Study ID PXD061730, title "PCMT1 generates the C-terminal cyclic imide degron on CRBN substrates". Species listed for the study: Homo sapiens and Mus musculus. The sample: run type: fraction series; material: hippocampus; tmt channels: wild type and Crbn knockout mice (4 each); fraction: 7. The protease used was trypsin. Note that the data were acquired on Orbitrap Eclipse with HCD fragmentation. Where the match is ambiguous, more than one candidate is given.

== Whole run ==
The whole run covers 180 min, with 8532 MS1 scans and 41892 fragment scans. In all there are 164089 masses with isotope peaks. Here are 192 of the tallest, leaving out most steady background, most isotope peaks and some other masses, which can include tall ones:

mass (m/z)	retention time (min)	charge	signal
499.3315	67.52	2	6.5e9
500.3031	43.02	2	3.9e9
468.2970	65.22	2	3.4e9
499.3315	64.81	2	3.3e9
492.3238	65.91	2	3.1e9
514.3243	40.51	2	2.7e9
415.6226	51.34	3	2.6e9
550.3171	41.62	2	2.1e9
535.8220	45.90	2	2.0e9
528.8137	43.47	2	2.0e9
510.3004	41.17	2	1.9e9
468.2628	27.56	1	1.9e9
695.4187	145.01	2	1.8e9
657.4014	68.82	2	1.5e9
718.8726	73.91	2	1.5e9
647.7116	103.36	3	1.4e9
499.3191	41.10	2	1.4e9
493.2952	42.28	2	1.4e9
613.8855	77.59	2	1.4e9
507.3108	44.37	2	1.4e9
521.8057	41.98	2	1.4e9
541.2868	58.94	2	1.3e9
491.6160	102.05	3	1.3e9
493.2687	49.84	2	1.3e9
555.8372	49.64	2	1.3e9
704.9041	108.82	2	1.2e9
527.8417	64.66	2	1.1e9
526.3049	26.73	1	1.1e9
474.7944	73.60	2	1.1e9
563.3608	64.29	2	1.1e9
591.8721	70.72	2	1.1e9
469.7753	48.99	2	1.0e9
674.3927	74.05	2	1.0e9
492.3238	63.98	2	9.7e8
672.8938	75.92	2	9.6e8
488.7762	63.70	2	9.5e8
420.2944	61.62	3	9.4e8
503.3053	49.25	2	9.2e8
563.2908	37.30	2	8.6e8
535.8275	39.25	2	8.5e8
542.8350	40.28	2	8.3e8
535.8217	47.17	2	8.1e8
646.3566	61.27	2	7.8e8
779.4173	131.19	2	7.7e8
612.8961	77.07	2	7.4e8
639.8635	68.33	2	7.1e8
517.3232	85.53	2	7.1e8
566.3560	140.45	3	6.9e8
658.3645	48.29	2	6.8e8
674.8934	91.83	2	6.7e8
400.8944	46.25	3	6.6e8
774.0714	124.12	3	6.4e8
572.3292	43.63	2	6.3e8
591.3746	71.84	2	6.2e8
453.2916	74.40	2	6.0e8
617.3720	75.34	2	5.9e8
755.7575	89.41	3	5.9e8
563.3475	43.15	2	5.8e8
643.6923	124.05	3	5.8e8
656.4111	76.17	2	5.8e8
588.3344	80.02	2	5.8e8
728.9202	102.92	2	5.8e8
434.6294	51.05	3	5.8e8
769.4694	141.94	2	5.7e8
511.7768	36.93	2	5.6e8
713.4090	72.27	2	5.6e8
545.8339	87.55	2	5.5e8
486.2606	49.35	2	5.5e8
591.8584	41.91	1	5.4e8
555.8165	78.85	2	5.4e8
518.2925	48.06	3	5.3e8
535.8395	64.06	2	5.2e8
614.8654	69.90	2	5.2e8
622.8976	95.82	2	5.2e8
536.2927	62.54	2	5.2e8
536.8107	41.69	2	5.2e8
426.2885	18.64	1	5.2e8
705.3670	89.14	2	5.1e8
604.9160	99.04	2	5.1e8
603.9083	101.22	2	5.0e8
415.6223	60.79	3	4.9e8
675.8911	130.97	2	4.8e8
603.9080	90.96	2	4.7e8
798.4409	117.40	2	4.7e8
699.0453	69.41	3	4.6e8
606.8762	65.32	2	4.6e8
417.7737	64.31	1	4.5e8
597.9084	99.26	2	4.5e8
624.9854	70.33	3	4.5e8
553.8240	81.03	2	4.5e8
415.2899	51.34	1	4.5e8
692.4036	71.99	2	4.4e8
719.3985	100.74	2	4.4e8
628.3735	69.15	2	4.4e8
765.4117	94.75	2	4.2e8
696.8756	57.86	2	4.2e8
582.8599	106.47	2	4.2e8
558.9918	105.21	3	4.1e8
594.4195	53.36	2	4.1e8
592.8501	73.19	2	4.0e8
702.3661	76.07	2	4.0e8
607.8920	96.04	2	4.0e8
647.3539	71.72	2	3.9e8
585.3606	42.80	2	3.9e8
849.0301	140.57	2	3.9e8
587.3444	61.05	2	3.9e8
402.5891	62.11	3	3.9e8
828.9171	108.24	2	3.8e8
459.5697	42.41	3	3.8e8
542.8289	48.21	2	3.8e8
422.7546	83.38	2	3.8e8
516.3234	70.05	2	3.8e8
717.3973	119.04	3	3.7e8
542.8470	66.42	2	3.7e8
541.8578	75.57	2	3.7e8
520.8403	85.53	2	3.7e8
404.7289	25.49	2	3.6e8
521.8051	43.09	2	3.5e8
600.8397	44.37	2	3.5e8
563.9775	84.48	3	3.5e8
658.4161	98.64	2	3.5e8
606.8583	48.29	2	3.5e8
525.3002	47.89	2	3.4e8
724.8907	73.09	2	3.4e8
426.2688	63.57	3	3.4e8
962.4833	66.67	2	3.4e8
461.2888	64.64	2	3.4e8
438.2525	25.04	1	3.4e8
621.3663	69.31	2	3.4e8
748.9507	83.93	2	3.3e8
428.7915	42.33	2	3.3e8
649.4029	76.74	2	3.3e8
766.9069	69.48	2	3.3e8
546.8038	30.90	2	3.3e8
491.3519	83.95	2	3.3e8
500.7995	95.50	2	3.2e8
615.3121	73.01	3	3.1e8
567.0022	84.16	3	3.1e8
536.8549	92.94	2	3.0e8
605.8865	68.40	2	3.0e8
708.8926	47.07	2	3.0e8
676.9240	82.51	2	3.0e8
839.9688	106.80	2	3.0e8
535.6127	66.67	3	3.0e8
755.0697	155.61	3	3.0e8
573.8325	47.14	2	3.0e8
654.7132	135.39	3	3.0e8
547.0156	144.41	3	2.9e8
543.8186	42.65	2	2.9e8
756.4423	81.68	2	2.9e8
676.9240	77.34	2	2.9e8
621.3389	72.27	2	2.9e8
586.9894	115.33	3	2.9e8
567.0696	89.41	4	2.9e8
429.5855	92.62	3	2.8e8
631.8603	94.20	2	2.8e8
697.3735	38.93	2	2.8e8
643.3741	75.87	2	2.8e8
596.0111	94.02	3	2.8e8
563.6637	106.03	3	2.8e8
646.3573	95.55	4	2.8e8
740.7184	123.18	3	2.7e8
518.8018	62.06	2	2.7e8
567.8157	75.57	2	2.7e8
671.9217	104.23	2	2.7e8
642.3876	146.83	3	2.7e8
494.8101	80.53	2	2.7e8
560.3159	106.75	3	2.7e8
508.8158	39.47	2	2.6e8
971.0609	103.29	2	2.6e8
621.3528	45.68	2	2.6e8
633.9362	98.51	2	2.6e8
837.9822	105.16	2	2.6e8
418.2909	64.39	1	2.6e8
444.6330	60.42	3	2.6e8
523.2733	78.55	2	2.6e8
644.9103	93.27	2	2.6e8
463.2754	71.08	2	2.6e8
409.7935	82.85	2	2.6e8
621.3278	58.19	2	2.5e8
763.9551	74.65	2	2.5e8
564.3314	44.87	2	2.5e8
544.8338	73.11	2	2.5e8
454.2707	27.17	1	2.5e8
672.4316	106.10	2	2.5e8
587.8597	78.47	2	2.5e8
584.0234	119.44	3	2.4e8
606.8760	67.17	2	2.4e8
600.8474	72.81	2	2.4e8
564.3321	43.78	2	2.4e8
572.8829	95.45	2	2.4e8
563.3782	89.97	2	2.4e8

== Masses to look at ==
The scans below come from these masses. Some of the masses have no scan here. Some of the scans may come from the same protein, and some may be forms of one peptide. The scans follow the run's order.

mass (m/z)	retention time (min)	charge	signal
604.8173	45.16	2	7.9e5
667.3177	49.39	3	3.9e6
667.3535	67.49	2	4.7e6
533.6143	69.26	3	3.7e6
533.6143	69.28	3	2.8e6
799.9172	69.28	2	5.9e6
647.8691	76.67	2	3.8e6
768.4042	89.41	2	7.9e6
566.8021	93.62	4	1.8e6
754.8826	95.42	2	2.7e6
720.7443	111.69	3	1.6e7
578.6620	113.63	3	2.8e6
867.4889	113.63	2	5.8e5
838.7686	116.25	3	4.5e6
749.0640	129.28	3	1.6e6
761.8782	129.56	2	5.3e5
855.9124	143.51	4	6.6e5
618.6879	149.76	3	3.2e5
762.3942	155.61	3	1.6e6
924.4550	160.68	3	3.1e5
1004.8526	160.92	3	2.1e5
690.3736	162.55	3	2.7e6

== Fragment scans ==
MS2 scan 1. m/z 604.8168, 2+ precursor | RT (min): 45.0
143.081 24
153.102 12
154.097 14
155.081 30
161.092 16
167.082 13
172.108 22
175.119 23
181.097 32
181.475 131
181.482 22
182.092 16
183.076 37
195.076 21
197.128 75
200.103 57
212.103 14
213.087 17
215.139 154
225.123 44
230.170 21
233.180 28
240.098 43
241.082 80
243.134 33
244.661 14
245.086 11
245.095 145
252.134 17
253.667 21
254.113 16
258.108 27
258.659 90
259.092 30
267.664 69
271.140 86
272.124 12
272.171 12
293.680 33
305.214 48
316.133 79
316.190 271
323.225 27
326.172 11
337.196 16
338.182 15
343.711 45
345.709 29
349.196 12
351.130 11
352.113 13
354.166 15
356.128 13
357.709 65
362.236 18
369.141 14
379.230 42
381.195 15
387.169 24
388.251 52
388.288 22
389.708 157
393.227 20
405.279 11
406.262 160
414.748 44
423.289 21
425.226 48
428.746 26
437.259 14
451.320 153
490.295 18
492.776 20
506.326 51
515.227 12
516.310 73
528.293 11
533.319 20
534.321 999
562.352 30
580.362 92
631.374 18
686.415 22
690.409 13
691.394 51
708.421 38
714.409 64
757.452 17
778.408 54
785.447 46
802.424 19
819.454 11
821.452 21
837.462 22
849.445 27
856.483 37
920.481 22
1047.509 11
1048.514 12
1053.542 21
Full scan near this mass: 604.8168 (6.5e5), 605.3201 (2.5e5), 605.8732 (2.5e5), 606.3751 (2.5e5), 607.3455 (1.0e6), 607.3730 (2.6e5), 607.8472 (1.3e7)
What each peak is: 161.09 = y2 +AA, 406.26 = b1 +(tmtpro)-T, 534.32 = b2 +Q, 631.37 = b3 +P, 778.41 = b4 +M(ox), 849.45 = b5 +A, 920.48 = b6 +A, 143.08 = y2-H2O, 271.14 = y3-H2O, 272.12 = y3-NH3, 516.31 = b2-H2O, 714.41 = b4-CH4SO, 785.45 = b5-CH4SO, 856.48 = b6-CH4SO, 506.33 = a2, 821.45 = a5, 316.13 = internal PM(ox)A, 387.17 = internal PM(ox)AA, 515.23 = internal PM(ox)AAQ, 305.21 = cleaved tag
Peptide call: (tmtpro)-TQPM(ox)AAQAA
Match probability: 99%
Runners-up: -

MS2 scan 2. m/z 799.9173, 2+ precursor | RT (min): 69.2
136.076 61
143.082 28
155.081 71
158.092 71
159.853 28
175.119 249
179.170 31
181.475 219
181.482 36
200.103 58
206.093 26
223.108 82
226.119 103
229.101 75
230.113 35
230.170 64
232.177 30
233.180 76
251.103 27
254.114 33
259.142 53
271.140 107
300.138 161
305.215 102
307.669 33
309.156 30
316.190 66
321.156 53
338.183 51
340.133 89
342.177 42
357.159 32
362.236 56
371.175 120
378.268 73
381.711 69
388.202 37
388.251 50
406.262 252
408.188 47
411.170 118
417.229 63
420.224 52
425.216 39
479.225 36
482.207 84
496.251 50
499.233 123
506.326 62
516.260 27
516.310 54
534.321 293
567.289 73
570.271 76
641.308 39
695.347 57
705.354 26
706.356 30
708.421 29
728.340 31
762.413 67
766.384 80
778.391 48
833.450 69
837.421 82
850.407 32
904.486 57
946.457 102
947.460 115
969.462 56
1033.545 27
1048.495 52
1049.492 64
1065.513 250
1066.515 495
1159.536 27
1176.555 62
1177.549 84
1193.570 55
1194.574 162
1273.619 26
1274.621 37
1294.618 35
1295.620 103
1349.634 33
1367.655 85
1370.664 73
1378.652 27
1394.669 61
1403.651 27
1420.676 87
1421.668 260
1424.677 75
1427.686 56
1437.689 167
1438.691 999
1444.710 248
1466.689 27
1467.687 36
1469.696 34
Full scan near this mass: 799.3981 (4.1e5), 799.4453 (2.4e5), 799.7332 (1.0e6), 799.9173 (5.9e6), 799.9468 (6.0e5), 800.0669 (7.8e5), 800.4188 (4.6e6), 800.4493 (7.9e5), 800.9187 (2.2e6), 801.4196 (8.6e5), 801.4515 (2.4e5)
What each peak is: 175.12 = y1 +R, 338.18 = y2 +Y, 425.22 = y3 +S, 496.25 = y4 +A, 567.29 = y5 +A, 695.35 = y6 +Q, 766.38 = y7 +A, 837.42 = y8 +A, 1065.51 = y10 +PM, 1193.57 = y11 +Q, 406.26 = b1 +(tmtpro)-T, 534.32 = b2 +Q, 762.41 = b4 +PM, 833.45 = b5 +A, 904.49 = b6 +A, 158.09 = y1-NH3, 321.16 = y2-NH3, 408.19 = y3-NH3, 479.23 = y4-NH3, 1048.50 = y10-NH3, 1176.56 = y11-NH3, 516.31 = b2-H2O, 378.27 = a1, 506.33 = a2, 230.11 = internal AAS, 271.14 = internal AAQ, 300.14 = internal PMA, 342.18 = internal AAQA, 357.16 = internal QPM, 371.18 = internal PMAA, 499.23 = internal PMAAQ, 570.27 = internal PMAAQA, 136.08 = Y immonium, 305.22 = cleaved tag, 1049.49 = y10-NH3 isotope, 1177.55 = y11-NH3 isotope
Peptide call: (tmtpro)-TQPMAAQAASYR
Match probability: 99%
Runners-up: -

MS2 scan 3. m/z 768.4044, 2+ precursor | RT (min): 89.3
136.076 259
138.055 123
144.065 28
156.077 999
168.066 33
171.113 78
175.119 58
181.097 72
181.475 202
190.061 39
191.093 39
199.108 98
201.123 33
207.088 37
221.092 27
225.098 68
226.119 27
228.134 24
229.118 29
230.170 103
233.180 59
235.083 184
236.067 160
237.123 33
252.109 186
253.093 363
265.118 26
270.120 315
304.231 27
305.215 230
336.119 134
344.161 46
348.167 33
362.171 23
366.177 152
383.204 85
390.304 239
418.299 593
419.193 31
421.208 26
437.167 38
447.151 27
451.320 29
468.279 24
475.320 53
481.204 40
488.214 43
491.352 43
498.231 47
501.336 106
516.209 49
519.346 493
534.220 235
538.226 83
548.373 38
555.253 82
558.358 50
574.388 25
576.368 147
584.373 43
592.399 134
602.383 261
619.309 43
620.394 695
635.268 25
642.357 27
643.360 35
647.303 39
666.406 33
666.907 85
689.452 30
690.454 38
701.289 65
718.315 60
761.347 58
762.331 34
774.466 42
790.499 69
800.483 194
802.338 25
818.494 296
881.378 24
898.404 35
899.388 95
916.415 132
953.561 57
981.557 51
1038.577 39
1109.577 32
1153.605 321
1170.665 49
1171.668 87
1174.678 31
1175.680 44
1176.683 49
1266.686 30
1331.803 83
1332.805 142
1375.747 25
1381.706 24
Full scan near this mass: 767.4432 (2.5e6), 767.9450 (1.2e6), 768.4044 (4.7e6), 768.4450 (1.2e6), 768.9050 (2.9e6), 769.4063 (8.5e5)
What each peak is: 156.08 = y1 +H, 270.12 = y2 +N, 383.20 = y3 +L, 498.23 = y4 +D, 555.25 = y5 +G, 718.32 = y6 +Y, 916.42 = y8 +PT, 418.30 = b1 +(tmtpro)-L, 519.35 = b2 +T, 620.39 = b3 +T, 818.49 = b5 +PT, 981.56 = b6 +Y, 1038.58 = b7 +G, 1153.61 = b8 +D, 1266.69 = b9 +L, 252.11 = y2-H2O, 253.09 = y2-NH3, 366.18 = y3-NH3, 481.20 = y4-NH3, 538.23 = y5-NH3, 701.29 = y6-NH3, 802.34 = y7-NH3, 898.40 = y8-H2O, 899.39 = y8-NH3, 501.34 = b2-H2O, 602.38 = b3-H2O, 800.48 = b5-H2O, 390.30 = a1, 491.35 = a2, 592.40 = a3, 790.50 = a5, 953.56 = a6, 171.11 = internal TP-CO, 181.10 = internal TP-H2O, 199.11 = internal TP, 201.12 = internal DL-CO, 221.09 = internal YG, 228.13 = internal LN, 229.12 = internal DL, 237.12 = internal TY-CO, 265.12 = internal TY, 336.12 = internal YGD, 344.16 = internal PTY-H2O, 362.17 = internal PTY, 419.19 = internal PTYG, 437.17 = internal TYGD, 534.22 = internal PTYGD, 647.30 = internal PTYGDL, 136.08 = Y immonium, 305.22 = cleaved tag
Peptide call: (tmtpro)-LTTPTYGDLNH
Match probability: 99%
Runners-up: -

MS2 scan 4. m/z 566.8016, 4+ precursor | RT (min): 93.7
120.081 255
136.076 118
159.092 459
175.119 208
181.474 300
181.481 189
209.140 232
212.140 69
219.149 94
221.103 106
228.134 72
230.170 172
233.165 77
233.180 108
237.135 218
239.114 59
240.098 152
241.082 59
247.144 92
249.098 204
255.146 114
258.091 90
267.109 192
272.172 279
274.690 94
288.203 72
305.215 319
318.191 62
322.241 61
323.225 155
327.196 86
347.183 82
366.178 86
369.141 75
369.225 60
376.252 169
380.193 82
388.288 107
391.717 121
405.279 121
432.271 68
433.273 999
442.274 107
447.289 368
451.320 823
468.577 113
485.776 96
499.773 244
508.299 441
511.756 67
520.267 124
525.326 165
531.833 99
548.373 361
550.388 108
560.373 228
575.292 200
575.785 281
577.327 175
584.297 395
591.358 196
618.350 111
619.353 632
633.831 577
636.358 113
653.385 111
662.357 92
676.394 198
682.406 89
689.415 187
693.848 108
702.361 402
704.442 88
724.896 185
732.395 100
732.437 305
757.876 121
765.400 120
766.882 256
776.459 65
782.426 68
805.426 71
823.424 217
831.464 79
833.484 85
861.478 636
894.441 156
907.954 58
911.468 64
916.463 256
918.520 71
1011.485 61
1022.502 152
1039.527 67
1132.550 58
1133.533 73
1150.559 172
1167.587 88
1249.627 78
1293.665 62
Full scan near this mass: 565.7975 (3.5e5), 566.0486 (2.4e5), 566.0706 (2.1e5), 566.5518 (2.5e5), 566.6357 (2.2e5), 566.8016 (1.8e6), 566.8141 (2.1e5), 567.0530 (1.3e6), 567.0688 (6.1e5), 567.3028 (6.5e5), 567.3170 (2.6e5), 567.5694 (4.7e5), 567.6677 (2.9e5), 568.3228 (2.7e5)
What each peak is: 175.12 = y1 +R, 272.17 = y2 +P, 525.33 = y4 +PR, 653.39 = y5 +Q, 327.20 = y5++, 782.43 = y6 +E, 391.72 = y6++, 911.47 = y7 +E, 1039.53 = y8 +Q, 520.27 = y8++, 347.18 = y8+++, 1167.59 = y9 +Q, 584.30 = y9++, 633.83 = y10++ +V, 702.36 = y11++ +H, 468.58 = y11+++, 766.88 = y12++ +E, 823.42 = y13++ +L, 916.46 = y14++ +W, 433.27 = b1 +(tmtpro)-Q, 619.35 = b2 +W, 732.44 = b3 +L, 861.48 = b4 +E, 499.77 = b5++ +H, 255.15 = y2-NH3, 508.30 = y4-NH3, 636.36 = y5-NH3, 765.40 = y6-NH3, 894.44 = y7-NH3, 1022.50 = y8-NH3, 511.76 = y8-NH3++, 1150.56 = y9-NH3, 575.29 = y9-H2O++, 575.79 = y9-NH3++, 1249.63 = y10-NH3, 693.85 = y11-NH3++, 757.88 = y12-H2O++, 907.95 = y14-NH3++, 405.28 = a1, 591.36 = a2, 704.44 = a3, 833.48 = a4, 209.14 = internal HV-CO, 228.13 = internal VQ, 237.14 = internal HV, 239.11 = internal EH-CO, 249.10 = internal EH-H2O, 267.11 = internal EH, 366.18 = internal EHV, 380.19 = internal LEH, 159.09 = W immonium, 305.22 = cleaved tag
Peptide call: (tmtpro)-QWLEHVQQEEQPRPR
Match probability: 99%
Runners-up: -

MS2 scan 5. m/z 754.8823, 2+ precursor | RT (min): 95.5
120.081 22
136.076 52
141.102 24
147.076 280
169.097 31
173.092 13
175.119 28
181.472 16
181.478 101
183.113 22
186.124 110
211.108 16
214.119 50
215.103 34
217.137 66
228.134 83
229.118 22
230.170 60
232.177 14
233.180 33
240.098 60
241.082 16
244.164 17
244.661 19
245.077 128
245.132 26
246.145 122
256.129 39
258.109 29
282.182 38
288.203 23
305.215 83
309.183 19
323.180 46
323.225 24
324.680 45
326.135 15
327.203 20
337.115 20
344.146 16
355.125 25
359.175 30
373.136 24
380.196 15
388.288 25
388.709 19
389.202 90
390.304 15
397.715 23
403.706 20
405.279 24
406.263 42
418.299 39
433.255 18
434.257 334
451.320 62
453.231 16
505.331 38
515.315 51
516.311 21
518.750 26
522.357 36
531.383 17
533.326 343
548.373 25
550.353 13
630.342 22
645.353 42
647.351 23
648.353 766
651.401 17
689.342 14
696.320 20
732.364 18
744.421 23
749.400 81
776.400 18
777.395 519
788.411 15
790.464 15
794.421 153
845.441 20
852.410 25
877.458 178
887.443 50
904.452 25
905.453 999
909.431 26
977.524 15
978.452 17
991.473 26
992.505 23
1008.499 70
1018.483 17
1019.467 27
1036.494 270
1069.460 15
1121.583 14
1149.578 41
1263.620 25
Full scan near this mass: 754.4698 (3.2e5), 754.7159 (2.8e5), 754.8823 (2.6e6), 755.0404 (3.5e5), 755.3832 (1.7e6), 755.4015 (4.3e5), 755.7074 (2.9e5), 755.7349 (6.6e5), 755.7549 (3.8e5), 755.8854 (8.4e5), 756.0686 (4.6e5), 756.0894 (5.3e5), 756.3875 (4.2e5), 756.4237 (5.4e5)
What each peak is: 147.08 = y1 +Q, 246.15 = y2 +V, 732.36 = y6, 434.26 = b1 +(tmtpro)-E, 533.33 = b2 +V, 648.35 = b3 +D, 777.40 = b4 +E, 905.45 = b5 +Q, 1036.49 = b6 +M, 1149.58 = b7 +L, 1263.62 = b8 +N, 228.13 = y2-H2O, 229.12 = y2-NH3, 515.32 = b2-H2O, 630.34 = b3-H2O, 887.44 = b5-H2O, 1018.48 = b6-H2O, 1019.47 = b6-NH3, 406.26 = a1, 505.33 = a2, 749.40 = a4, 877.46 = a5, 1008.50 = a6, 1121.58 = a7, 186.12 = internal NV-CO, 214.12 = internal NV, 215.10 = internal VD, 217.14 = internal ML-CO, 240.10 = internal EQ-H2O, 245.08 = internal DE, 245.13 = internal ML, 258.11 = internal EQ, 326.14 = internal VDE-H2O, 327.20 = internal LNV, 344.15 = internal VDE, 355.13 = internal DEQ-H2O, 359.18 = internal MLN, 373.14 = internal DEQ, 305.22 = cleaved tag
Peptide call: (tmtpro)-EVDEQMLNVQ
Match probability: 99%
Runners-up: -

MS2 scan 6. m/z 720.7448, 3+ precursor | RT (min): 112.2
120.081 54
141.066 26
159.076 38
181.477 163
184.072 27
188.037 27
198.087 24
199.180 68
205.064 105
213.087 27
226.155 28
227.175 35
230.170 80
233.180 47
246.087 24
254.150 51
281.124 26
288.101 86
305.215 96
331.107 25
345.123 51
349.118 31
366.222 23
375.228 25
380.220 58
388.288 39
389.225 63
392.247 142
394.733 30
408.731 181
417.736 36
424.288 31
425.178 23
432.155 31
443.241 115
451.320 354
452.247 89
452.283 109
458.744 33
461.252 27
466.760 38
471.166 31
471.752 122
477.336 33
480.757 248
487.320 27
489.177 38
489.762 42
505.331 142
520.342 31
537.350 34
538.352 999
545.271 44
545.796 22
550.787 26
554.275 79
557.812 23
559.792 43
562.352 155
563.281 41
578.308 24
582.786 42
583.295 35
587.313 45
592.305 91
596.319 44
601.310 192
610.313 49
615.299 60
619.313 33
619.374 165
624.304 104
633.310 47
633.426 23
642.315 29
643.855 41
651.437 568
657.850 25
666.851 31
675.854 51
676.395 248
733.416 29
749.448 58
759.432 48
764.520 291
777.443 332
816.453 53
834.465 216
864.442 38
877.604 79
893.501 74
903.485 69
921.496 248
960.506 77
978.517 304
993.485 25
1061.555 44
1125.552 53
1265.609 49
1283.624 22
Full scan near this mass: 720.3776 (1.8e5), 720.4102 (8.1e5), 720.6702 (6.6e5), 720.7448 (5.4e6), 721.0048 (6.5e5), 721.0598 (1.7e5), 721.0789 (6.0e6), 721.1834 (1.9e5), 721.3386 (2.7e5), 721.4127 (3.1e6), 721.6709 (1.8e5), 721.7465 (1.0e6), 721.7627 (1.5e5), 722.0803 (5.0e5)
What each peak is: 451.32 = y1 +K(tmtpro), 538.35 = y2 +S, 651.44 = y3 +I, 764.52 = y4 +L, 877.60 = y5 +L, 392.25 = b1 +(tmtpro)-S, 505.33 = b2 +L, 562.35 = b3 +G, 619.37 = b4 +G, 676.40 = b5 +G, 777.44 = b6 +T, 834.47 = b7 +G, 921.50 = b8 +S, 978.52 = b9 +G, 1125.55 = b10 +M(ox), 1283.62 = b12 +GT, 520.34 = y2-H2O, 633.43 = y3-H2O, 487.32 = b2-H2O, 759.43 = b6-H2O, 816.45 = b7-H2O, 903.49 = b8-H2O, 960.51 = b9-H2O, 1061.56 = b10-CH4SO, 1265.61 = b12-H2O, 477.34 = a2, 749.45 = a6, 893.50 = a8, 141.07 = internal GT-H2O, 159.08 = internal GT, 199.18 = internal LL-CO, 205.06 = internal GM(ox), 227.18 = internal LL, 349.12 = internal GSGM(ox), 305.22 = cleaved tag
Peptide call: (tmtpro)-SLGGGTGSGM(ox)GTLLISK(tmtpro)
Match probability: 50%
Runners-up: (tmtpro)-SLGGGTGSGM(ox)GTLLLSK(tmtpro), probability 50%

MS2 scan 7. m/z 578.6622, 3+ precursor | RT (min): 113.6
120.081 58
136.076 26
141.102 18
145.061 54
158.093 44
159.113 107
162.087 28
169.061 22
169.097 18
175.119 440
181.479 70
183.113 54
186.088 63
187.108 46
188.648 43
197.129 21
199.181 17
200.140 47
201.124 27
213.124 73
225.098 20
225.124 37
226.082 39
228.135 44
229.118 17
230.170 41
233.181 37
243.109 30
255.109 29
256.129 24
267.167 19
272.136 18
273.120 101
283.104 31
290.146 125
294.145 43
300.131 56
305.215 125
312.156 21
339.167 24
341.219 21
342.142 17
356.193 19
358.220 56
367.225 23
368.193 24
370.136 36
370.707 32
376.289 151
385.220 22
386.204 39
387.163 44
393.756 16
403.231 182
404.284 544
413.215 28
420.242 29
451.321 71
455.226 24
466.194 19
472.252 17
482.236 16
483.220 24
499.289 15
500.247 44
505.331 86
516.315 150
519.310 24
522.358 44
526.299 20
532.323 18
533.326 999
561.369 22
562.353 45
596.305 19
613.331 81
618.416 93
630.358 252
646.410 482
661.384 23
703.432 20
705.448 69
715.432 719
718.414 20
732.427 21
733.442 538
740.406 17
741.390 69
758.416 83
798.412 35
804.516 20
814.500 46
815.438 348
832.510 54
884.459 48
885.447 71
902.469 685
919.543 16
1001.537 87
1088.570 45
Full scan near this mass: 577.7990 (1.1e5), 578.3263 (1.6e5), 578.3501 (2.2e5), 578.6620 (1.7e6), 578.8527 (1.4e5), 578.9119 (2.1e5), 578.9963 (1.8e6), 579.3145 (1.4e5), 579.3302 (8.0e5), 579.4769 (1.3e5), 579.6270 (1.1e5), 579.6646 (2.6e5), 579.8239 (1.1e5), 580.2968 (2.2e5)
What each peak is: 175.12 = y1 +R, 290.15 = y2 +D, 403.23 = y3 +L, 516.32 = y4 +L, 630.36 = y5 +N, 758.42 = y6 +Q, 815.44 = y7 +G, 902.47 = y8 +S, 1001.54 = y9 +V, 1088.57 = y10 +S, 404.28 = b1 +(tmtpro)-V, 533.33 = b2 +E, 646.41 = b3 +L, 733.44 = b4 +S, 832.51 = b5 +V, 919.54 = b6 +S, 158.09 = y1-NH3, 272.14 = y2-H2O, 273.12 = y2-NH3, 385.22 = y3-H2O, 386.20 = y3-NH3, 499.29 = y4-NH3, 613.33 = y5-NH3, 740.41 = y6-H2O, 741.39 = y6-NH3, 370.71 = y6-H2O++, 798.41 = y7-NH3, 884.46 = y8-H2O, 885.45 = y8-NH3, 715.43 = b4-H2O, 814.50 = b5-H2O, 376.29 = a1, 505.33 = a2, 618.42 = a3, 705.45 = a4, 804.52 = a5, 145.06 = internal SG, 159.11 = internal SV-CO, 169.10 = internal SV-H2O, 183.11 = internal LS-H2O, 186.09 = internal GQ, 187.11 = internal SV, 200.14 = internal NL-CO, 201.12 = internal LS, 228.14 = internal NL, 229.12 = internal LD, 243.11 = internal QN, 300.13 = internal GQN, 341.22 = internal NLL, 356.19 = internal QNL, 387.16 = internal SGQN, 413.22 = internal GQNL, 305.22 = cleaved tag
Peptide call: (tmtpro)-VELSVSGQNLLDR
Match probability: 99%
Runners-up: -

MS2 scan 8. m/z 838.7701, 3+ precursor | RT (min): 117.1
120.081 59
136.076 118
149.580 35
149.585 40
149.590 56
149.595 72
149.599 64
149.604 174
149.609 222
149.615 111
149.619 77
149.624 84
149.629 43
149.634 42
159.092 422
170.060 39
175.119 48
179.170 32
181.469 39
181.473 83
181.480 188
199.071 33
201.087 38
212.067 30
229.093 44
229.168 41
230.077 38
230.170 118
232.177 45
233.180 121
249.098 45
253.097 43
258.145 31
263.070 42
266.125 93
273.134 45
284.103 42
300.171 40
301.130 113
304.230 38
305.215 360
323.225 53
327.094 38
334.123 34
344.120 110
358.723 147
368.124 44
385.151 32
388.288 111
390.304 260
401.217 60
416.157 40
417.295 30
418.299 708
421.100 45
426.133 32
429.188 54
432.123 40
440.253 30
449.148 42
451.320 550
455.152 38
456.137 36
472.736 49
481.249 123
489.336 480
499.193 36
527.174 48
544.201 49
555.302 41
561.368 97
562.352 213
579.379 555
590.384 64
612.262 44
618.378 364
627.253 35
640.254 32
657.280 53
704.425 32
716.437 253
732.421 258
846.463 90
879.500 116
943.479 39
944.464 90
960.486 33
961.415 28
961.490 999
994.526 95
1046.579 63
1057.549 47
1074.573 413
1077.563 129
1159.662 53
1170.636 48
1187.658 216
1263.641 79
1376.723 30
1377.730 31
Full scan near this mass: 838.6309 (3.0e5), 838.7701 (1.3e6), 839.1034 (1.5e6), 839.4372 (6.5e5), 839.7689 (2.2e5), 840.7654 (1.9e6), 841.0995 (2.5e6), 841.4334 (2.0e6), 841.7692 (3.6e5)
What each peak is: 451.32 = y1 +K(tmtpro), 579.38 = y2 +Q, 716.44 = y3 +H, 358.72 = y3++, 879.50 = y4 +Y, 440.25 = y4++, 994.53 = y5 +D, 418.30 = b1 +(tmtpro)-I, 489.34 = b2 +A, 618.38 = b3 +E, 732.42 = b4 +N, 846.46 = b5 +N, 961.49 = b6 +D, 1074.57 = b7 +L, 1187.66 = b8 +L, 561.37 = y2-H2O, 562.35 = y2-NH3, 1077.56 = y6-CH4SO, 1263.64 = y7-CH4SO, 1376.72 = y8-CH4SO, 943.48 = b6-H2O, 944.46 = b6-NH3, 1057.55 = b7-NH3, 1170.64 = b8-NH3, 390.30 = a1, 590.38 = a3, 704.43 = a4, 1046.58 = a7, 1159.66 = a8, 201.09 = internal AE, 229.09 = internal NN, 230.08 = internal ND, 263.07 = internal M(ox)D, 266.13 = internal HQ, 273.13 = internal YH-CO, 300.17 = internal LW, 301.13 = internal YH, 334.12 = internal WM(ox), 344.12 = internal NND, 416.16 = internal DYH, 426.13 = internal M(ox)DY, 429.19 = internal YHQ, 449.15 = internal WM(ox)D, 136.08 = Y immonium, 159.09 = W immonium, 305.22 = cleaved tag, 1377.73 = y8-CH4SO isotope
Peptide call: (tmtpro)-IAENNDLLWM(ox)DYHQK(tmtpro)
Match probability: 99%
Runners-up: -

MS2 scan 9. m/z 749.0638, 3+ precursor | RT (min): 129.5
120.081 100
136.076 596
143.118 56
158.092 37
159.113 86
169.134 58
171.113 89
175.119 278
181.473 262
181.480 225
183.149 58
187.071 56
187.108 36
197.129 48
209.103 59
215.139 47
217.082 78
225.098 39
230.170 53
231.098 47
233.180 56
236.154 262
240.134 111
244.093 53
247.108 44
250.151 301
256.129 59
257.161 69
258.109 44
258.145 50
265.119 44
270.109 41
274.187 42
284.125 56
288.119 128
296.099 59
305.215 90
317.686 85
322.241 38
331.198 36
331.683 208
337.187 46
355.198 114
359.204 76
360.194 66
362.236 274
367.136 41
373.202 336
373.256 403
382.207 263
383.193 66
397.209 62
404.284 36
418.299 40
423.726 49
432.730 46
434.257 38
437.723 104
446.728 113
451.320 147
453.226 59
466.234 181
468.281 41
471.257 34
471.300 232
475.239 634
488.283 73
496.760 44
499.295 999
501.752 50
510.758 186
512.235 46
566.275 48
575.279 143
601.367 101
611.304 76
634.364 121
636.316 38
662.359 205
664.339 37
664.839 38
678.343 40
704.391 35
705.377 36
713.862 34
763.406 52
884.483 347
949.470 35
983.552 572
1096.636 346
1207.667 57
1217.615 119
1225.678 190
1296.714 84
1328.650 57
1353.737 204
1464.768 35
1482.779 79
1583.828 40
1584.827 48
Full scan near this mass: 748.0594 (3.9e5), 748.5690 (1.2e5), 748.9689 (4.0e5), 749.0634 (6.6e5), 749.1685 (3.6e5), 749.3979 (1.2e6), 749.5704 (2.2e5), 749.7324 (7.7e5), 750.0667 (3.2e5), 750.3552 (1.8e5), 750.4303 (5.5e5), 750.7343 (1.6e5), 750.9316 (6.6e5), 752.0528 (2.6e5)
What each peak is: 175.12 = y1 +R, 274.19 = y2 +V, 373.26 = y3 +V, 488.28 = y4 +D, 601.37 = y5 +L, 884.48 = y8 +DS(-h2o)V, 983.55 = y9 +V, 1096.64 = y10 +L, 1225.68 = y11 +E, 1296.71 = y12 +A, 1353.74 = y13 +G, 1482.78 = y14 +E, 1583.83 = y15 +T, 362.24 = b1 +(tmtpro)-G, 499.30 = b2 +H, 250.15 = b2++, 662.36 = b3 +Y, 331.68 = b3++, 763.41 = b4 +T, 382.21 = b4++, 446.73 = b5++ +E, 949.47 = b6 +G, 475.24 = b6++, 510.76 = b7++ +A, 575.28 = b8++ +E, 158.09 = y1-NH3, 257.16 = y2-NH3, 471.26 = y4-NH3, 1207.67 = y11-H2O, 1464.77 = y14-H2O, 373.20 = b4-H2O++, 437.72 = b5-H2O++, 466.23 = b6-H2O++, 501.75 = b7-H2O++, 566.28 = b8-H2O++, 471.30 = a2, 634.36 = a3, 187.07 = internal EG, 231.10 = internal TE, 247.11 = internal YT-H2O, 258.11 = internal EGA, 265.12 = internal YT, 270.11 = internal TEG-H2O, 284.13 = internal VDS(-h2o), 288.12 = internal TEG, 383.19 = internal VDS(-h2o)V, 397.21 = internal LVDS(-h2o), 136.08 = Y immonium, 305.22 = cleaved tag, 1584.83 = y15 isotope
Peptide call: (tmtpro)-GHYTEGAELVDS(-h2o)VLDVVR
Match probability: 60%
Runners-up: (tmtpro)-GHYTEGAELVD(-h2o)SVLDVVR, probability 25%

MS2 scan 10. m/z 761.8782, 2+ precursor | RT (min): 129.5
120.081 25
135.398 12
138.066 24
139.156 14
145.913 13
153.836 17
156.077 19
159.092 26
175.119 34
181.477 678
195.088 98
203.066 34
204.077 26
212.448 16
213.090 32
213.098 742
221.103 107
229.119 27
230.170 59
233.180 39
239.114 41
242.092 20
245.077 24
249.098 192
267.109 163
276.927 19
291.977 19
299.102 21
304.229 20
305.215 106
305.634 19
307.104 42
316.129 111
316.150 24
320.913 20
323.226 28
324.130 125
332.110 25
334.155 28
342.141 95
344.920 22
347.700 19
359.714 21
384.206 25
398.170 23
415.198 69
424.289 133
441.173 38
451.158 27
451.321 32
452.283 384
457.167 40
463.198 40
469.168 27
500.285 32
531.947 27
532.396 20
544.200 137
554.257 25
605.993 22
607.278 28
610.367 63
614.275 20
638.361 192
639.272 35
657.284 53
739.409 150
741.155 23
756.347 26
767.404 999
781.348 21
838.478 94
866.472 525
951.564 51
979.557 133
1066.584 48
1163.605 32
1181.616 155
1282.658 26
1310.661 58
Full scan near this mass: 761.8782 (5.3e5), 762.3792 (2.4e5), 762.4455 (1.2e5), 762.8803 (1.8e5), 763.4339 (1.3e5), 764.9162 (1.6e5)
What each peak is: 213.10 = y2 +HG, 342.14 = y3 +E, 457.17 = y4 +D, 544.20 = y5 +S, 657.28 = y6 +I, 756.35 = y7 +V, 452.28 = b1 +(tmtpro)-F, 638.36 = b2 +W, 767.40 = b3 +E, 866.47 = b4 +V, 979.56 = b5 +I, 1066.58 = b6 +S, 1181.62 = b7 +D, 1310.66 = b8 +E, 195.09 = y2-H2O, 324.13 = y3-H2O, 639.27 = y6-H2O, 1163.61 = b7-H2O, 424.29 = a1, 610.37 = a2, 739.41 = a3, 838.48 = a4, 951.56 = a5, 1282.66 = a8, 203.07 = internal SD, 229.12 = internal EV, 239.11 = internal EH-CO, 245.08 = internal DE, 249.10 = internal EH-H2O, 267.11 = internal EH, 316.13 = internal WE, 316.15 = internal ISD, 332.11 = internal SDE, 415.20 = internal WEV, 469.17 = internal SDEH, 120.08 = F immonium, 159.09 = W immonium, 305.22 = cleaved tag
Peptide call: (tmtpro)-FWEVISDEHG
Match probability: 99%
Runners-up: -

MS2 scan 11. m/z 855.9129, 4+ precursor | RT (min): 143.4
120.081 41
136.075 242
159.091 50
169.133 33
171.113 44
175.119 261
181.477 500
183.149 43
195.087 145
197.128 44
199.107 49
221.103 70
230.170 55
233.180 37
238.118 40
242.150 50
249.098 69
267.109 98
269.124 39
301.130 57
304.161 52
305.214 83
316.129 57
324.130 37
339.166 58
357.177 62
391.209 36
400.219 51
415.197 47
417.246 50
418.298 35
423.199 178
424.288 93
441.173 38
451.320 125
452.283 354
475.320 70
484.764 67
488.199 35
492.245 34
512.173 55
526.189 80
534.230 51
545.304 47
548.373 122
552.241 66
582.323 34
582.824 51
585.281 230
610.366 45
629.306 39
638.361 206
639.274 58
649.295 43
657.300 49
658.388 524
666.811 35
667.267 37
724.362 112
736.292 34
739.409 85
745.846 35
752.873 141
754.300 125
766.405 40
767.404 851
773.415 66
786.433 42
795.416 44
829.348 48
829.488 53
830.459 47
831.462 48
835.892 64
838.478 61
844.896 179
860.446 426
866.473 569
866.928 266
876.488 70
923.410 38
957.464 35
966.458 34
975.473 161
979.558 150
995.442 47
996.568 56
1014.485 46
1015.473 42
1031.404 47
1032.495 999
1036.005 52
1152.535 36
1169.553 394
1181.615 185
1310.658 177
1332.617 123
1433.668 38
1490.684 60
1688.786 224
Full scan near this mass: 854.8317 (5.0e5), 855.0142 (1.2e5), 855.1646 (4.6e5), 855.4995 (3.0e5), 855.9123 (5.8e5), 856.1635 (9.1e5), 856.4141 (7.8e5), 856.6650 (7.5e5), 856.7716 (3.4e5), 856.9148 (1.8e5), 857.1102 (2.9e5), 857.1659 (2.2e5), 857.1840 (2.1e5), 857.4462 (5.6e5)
Against scan 10, this peptide measures about 1897.88 Da heavier. Shared peaks include that scan's b1, b2, b3, b4, b5, b7 and b8.
What each peak is: 175.12 = y1 +R, 304.16 = y2 +E, 417.25 = y3 +L, 545.30 = y4 +Q, 658.39 = y5 +L, 773.42 = y6 +D, 860.45 = y7 +S, 975.47 = y8 +D, 1032.50 = y9 +G, 1169.55 = y10 +H, 585.28 = y10++, 1332.62 = y11 +Y, 666.81 = y11++, 1433.67 = y12 +T, 1490.68 = y13 +G, 745.85 = y13++, 1688.79 = y15 +PT, 844.90 = y15++, 452.28 = b1 +(tmtpro)-F, 638.36 = b2 +W, 767.40 = b3 +E, 866.47 = b4 +V, 979.56 = b5 +I, 1181.62 = b7 +SD, 1310.66 = b8 +E, 724.36 = b9++ +H, 752.87 = b10++ +G, 866.93 = b12++ +ID, 400.22 = y3-NH3, 957.46 = y8-H2O, 1014.49 = y9-H2O, 1015.47 = y9-NH3, 1152.54 = y10-NH3, 835.89 = y15-H2O++, 1036.01 = b16-H2O++, 424.29 = a1, 610.37 = a2, 739.41 = a3, 838.48 = a4, 171.11 = internal GI, 195.09 = internal HG, 199.11 = internal PT, 242.15 = internal LQ, 249.10 = internal EH-H2O, 267.11 = internal EH, 301.13 = internal YH, 316.13 = internal WE, 324.13 = internal EHG, 357.18 = internal DLQ, 415.20 = internal WEV, 423.20 = internal HGID, 657.30 = internal PTGTYH, 120.08 = F immonium, 136.08 = Y immonium, 159.09 = W immonium, 305.21 = cleaved tag
Peptide call: (tmtpro)-FWEVISDEHGIDPTGTYHGDSDLQLER
Match probability: 99%
Runners-up: -

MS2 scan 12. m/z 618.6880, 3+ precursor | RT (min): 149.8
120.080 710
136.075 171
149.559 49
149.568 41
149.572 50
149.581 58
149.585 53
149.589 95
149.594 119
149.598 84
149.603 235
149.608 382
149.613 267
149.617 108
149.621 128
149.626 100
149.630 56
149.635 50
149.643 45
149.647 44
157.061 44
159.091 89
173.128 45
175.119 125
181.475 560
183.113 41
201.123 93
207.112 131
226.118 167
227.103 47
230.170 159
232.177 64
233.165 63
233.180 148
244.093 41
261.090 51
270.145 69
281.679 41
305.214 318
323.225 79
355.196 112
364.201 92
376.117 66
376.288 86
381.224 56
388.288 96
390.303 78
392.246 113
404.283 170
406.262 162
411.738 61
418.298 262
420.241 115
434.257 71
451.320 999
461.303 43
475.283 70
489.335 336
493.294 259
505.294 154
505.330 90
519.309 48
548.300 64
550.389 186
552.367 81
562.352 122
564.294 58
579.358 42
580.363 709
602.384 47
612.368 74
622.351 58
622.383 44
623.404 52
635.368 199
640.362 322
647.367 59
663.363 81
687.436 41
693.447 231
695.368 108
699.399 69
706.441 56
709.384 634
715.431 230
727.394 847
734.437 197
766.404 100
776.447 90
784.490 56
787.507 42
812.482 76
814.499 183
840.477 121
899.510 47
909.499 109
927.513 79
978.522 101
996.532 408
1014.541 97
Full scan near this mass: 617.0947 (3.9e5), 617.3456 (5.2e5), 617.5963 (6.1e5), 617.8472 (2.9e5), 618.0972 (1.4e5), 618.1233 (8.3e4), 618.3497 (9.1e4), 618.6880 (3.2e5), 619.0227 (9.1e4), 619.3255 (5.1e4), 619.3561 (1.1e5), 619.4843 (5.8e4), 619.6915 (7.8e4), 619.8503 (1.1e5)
What each peak is: 451.32 = y1 +K(tmtpro), 580.36 = y2 +E, 693.45 = y3 +L, 406.26 = b1 +(tmtpro)-T, 493.29 = b2 +S, 640.36 = b3 +F, 727.39 = b4 +S, 840.48 = b5 +L, 927.51 = b6 +S, 1014.54 = b7 +S, 562.35 = y2-H2O, 281.68 = y2-H2O++, 475.28 = b2-H2O, 622.35 = b3-H2O, 709.38 = b4-H2O, 909.50 = b6-H2O, 996.53 = b7-H2O, 612.37 = a3, 699.40 = a4, 812.48 = a5, 899.51 = a6, 173.13 = internal SL-CO, 183.11 = internal SL-H2O, 201.12 = internal SL, 120.08 = F immonium, 305.21 = cleaved tag
Peptide call: (tmtpro)-TSFSLSSFLEK(tmtpro)
Match probability: 99%
Runners-up: -
Probably mixed in: (tmtpro)-GSDVIIMLVGNK(tmtpro)/3 at m/z 618.71, with 564.29 = b3, 622.38 = y3, 663.36 = b4, 776.45 = b5

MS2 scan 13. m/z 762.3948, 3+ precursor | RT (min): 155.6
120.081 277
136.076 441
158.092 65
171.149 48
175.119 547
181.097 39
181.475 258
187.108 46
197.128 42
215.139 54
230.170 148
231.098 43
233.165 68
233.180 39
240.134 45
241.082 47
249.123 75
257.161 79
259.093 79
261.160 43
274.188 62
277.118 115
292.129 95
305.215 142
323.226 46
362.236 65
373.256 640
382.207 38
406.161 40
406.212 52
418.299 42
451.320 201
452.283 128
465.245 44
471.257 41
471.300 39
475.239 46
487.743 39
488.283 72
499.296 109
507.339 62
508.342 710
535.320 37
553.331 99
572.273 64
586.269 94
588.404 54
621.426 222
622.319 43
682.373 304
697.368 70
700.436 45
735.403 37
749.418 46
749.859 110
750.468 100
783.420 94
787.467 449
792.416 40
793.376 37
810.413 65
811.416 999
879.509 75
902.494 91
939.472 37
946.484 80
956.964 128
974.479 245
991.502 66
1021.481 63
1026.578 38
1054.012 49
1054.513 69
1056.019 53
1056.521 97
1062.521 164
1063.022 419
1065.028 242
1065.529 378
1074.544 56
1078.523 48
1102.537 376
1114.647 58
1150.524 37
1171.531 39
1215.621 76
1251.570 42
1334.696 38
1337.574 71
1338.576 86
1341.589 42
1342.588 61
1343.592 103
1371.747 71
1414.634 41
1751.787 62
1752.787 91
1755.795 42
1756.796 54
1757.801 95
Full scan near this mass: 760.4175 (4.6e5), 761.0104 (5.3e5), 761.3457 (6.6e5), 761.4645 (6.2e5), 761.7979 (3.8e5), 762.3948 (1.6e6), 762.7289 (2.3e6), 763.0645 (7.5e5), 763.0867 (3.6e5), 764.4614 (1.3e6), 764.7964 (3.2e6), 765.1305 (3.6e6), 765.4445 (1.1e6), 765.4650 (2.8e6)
What each peak is: 175.12 = y1 +R, 274.19 = y2 +V, 373.26 = y3 +V, 488.28 = y4 +D, 700.44 = y6 +VL, 787.47 = y7 +S, 902.49 = y8 +D, 1114.65 = y10 +LV, 697.37 = y13++ +GAE(na), 362.24 = b1 +(tmtpro)-G, 499.30 = b2 +H, 382.21 = b4++ +YT, 475.24 = b6++ +EG, 1171.53 = b8 +AE(na), 586.27 = b8++, 749.86 = b11++ +LVD, 793.38 = b12++ +S, 956.96 = b15++ +VLD, 158.09 = y1-NH3, 257.16 = y2-NH3, 471.26 = y4-NH3, 471.30 = a2, 136.08 = Y immonium, 305.22 = cleaved tag
Peptide call: (tmtpro)-GHYTEGAELVDSVLDVVR with a sodium ion in place of a proton (+21.982 Da) (unlocalised)
Match probability: 90%
Runners-up: -

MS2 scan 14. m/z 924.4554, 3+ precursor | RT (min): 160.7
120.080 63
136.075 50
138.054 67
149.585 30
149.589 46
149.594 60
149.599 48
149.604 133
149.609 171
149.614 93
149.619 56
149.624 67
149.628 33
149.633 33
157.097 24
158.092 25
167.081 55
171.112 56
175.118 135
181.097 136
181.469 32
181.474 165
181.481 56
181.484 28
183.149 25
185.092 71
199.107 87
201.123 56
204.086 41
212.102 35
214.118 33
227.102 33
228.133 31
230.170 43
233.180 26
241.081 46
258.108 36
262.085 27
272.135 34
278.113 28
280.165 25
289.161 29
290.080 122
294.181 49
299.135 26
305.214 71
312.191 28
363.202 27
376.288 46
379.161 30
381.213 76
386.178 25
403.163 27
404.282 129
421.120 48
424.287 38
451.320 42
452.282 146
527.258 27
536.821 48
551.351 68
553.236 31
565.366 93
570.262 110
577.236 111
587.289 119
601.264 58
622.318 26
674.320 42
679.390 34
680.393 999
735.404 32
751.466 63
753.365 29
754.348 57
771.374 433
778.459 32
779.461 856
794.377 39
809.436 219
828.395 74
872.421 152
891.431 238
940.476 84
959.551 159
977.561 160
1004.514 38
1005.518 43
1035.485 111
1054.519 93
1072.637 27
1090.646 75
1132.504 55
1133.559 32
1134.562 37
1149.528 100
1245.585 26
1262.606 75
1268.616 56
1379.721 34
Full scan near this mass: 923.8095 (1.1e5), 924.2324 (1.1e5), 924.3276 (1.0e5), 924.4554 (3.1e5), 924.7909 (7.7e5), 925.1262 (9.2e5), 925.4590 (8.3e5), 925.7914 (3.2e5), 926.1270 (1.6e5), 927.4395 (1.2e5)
What each peak is: 175.12 = y1 +R, 794.38 = y6, 891.43 = y7 +P, 1004.51 = y8 +L, 1133.56 = y9 +E, 1262.61 = y10 +E, 404.28 = b1 +(tmtpro)-V, 551.35 = b2 +F, 680.39 = b3 +E, 809.44 = b4 +E, 940.48 = b5 +M, 1054.52 = b6 +N, 1268.62 = b8 +VD, 158.09 = y1-NH3, 577.24 = y4-NH3, 1245.59 = y10-NH3, 376.29 = a1, 120.08 = F immonium, 305.21 = cleaved tag, 1005.52 = y8 isotope, 1134.56 = y9 isotope
Peptide call: (tmtpro)-VFEEMNVDLQEELPSLW(diox)NSR
Match probability: 85%
Runners-up: -

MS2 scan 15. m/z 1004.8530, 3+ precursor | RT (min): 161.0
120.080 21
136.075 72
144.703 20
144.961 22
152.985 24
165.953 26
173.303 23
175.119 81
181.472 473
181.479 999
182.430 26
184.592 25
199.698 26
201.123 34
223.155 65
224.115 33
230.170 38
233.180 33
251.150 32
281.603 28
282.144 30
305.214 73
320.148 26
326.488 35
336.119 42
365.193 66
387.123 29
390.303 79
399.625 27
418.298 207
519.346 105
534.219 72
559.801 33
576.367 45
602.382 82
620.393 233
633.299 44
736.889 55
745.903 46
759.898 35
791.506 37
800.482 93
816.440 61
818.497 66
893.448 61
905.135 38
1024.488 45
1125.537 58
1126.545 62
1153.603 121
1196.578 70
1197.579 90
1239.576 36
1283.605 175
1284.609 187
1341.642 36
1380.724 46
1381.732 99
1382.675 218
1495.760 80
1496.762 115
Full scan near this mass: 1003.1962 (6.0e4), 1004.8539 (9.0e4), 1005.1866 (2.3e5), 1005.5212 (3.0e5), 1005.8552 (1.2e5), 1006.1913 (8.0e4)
Relative to scan 3, the neutral mass is about 1476.74 Da heavier. Shared peaks include that scan's b1, b2, b3, b5 and b8.
What each peak is: 175.12 = y1 +R, 893.45 = y8, 1024.49 = y9 +M, 1125.54 = y10 +T, 1196.58 = y11 +A, 1283.61 = y12 +S, 1382.68 = y13 +V, 1495.76 = y14 +L, 418.30 = b1 +(tmtpro)-L, 519.35 = b2 +T, 620.39 = b3 +T, 818.50 = b5 +PT, 1153.60 = b8 +YGD, 1380.72 = b10 +LN, 633.30 = y5-NH3, 602.38 = b3-H2O, 800.48 = b5-H2O, 390.30 = a1, 336.12 = internal YGD, 365.19 = internal LNH, 534.22 = internal PTYGD, 136.08 = Y immonium, 305.21 = cleaved tag, 1126.55 = y10 isotope, 1197.58 = y11 isotope, 1284.61 = y12 isotope, 1496.76 = y14 isotope
Peptide call: (tmtpro)-LTTPTYGDLNHLVSATMSGVTTC(cam)LR
Match probability: 99%
Runners-up: -

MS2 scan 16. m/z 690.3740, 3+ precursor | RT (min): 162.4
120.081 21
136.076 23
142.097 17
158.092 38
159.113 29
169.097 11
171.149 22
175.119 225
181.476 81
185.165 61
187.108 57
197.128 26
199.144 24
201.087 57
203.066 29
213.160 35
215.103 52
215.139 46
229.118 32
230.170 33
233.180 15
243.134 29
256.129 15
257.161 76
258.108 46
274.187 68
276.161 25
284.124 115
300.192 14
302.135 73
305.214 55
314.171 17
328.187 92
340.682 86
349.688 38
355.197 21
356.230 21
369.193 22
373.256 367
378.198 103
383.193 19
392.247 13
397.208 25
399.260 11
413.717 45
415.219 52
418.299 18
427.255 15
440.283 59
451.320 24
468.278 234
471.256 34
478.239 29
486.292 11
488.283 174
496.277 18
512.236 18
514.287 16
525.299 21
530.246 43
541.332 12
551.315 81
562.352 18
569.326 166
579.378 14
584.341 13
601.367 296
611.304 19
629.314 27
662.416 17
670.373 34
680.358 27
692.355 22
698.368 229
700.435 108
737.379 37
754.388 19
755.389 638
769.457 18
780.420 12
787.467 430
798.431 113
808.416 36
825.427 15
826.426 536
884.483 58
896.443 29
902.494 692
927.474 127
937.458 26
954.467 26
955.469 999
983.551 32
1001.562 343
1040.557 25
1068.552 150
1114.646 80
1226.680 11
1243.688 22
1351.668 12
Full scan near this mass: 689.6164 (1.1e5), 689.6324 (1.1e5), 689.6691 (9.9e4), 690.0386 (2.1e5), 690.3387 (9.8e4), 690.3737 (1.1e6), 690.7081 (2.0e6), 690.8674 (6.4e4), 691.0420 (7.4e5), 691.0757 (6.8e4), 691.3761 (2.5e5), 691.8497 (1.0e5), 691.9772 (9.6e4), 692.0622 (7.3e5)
Compared with scan 13, the neutral mass is about 216.06 Da lighter. The peaks in common include that scan's y1, y2, y3, y4, y6, y7, y8 and y10. Shifted by that mass: scan 13's b8 to 955.47 (b6 here).
What each peak is: 175.12 = y1 +R, 274.19 = y2 +V, 373.26 = y3 +V, 488.28 = y4 +D, 601.37 = y5 +L, 700.44 = y6 +V, 787.47 = y7 +S, 902.49 = y8 +D, 1001.56 = y9 +V, 1114.65 = y10 +L, 1243.69 = y11 +E, 468.28 = b1 +(tmtpro)-Y, 569.33 = b2 +T, 698.37 = b3 +E, 755.39 = b4 +G, 826.43 = b5 +A, 955.47 = b6 +E, 1068.55 = b7 +L, 158.09 = y1-NH3, 257.16 = y2-NH3, 356.23 = y3-NH3, 471.26 = y4-NH3, 584.34 = y5-NH3, 769.46 = y7-H2O, 884.48 = y8-H2O, 983.55 = y9-H2O, 551.32 = b2-H2O, 680.36 = b3-H2O, 737.38 = b4-H2O, 808.42 = b5-H2O, 937.46 = b6-H2O, 1351.67 = b10-H2O, 440.28 = a1, 541.33 = a2, 670.37 = a3, 798.43 = a5, 927.47 = a6, 1040.56 = a7, 159.11 = internal SV-CO, 169.10 = internal SV-H2O, 171.15 = internal VV-CO, 185.17 = internal LV-CO, 187.11 = internal SV, 199.14 = internal VV, 201.09 = internal AE, 203.07 = internal DS, 213.16 = internal LV, 215.10 = internal VD, 215.14 = internal EL-CO, 229.12 = internal LD, 243.13 = internal EL, 258.11 = internal EGA, 284.12 = internal VDS-H2O, 300.19 = internal SVL, 302.14 = internal VDS, 314.17 = internal AEL, 328.19 = internal LVD, 415.22 = internal LVDS, 427.26 = internal VLDV, 136.08 = Y immonium, 305.21 = cleaved tag
Peptide call: (tmtpro)-YTEGAELVDSVLDVVR
Match probability: 99%
Runners-up: -

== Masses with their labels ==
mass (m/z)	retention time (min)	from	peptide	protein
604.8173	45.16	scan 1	(tmtpro)-TQPM(ox)AAQAA	Rbm14
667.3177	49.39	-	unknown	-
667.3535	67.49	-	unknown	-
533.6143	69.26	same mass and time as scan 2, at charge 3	(tmtpro)-TQPMAAQAASYR	Rbm14
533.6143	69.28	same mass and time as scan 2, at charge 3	(tmtpro)-TQPMAAQAASYR	Rbm14
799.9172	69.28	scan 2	(tmtpro)-TQPMAAQAASYR	Rbm14
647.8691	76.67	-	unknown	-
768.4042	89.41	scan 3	(tmtpro)-LTTPTYGDLNH	Tubb4b (or a close relative)
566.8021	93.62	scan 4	(tmtpro)-QWLEHVQQEEQPRPR	Itsn1
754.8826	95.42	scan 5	(tmtpro)-EVDEQMLNVQ	Tubb4b (or a close relative)
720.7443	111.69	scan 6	(tmtpro)-SLGGGTGSGM(ox)GTLLISK(tmtpro) (I or L uncertain)	Tubb4b (or a close relative)
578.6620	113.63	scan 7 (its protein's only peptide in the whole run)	(tmtpro)-VELSVSGQNLLDR	CPNE2 (rests on one peptide)
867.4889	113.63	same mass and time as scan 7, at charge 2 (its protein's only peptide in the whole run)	(tmtpro)-VELSVSGQNLLDR	CPNE2 (rests on one peptide)
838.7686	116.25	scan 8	(tmtpro)-IAENNDLLWM(ox)DYHQK(tmtpro)	Bin1
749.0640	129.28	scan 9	(tmtpro)-GHYTEGAELVDS(-h2o)VLDVVR (site uncertain)	Tubb4b (or a close relative)
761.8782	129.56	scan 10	(tmtpro)-FWEVISDEHG	Tubb4b (or a close relative)
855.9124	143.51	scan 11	(tmtpro)-FWEVISDEHGIDPTGTYHGDSDLQLER	Tubb4b (or a close relative)
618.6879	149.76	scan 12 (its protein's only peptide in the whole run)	(tmtpro)-TSFSLSSFLEK(tmtpro)	Snx25 (rests on one peptide)
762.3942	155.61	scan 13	(tmtpro)-GHYTEGAELVDSVLDVVR plus a sodium ion in place of a proton (+21.982 Da), site not determined	Tubb4b (or a close relative)
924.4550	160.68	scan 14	(tmtpro)-VFEEMNVDLQEELPSLW(diox)NSR	Bin1
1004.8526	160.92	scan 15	(tmtpro)-LTTPTYGDLNHLVSATMSGVTTC(cam)LR	Tubb4b (or a close relative)
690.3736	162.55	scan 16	(tmtpro)-YTEGAELVDSVLDVVR	Tubb4b (or a close relative)

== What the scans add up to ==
- Scans 1 and 2: 2 peptides of RNA-binding protein 14 (Rbm14, Q8C2Q3). These scans cover residues 263-274 of its 669 residues.
- Scans 3, 5, 6, 9, 10, 11, 13, 15 and 16: 8 peptides of Tubulin beta-4B chain (Tubb4b, P68372). These scans cover residues 20-46, 104-121, 138-154, 217-241 and 325-334 of its 445 residues. Each could also come from a close relative.
- Scans 8 and 14: 2 peptides of Myc box-dependent-interacting protein 1 (Bin1, O08539). These scans cover residues 103-117 and 215-234 of its 588 residues.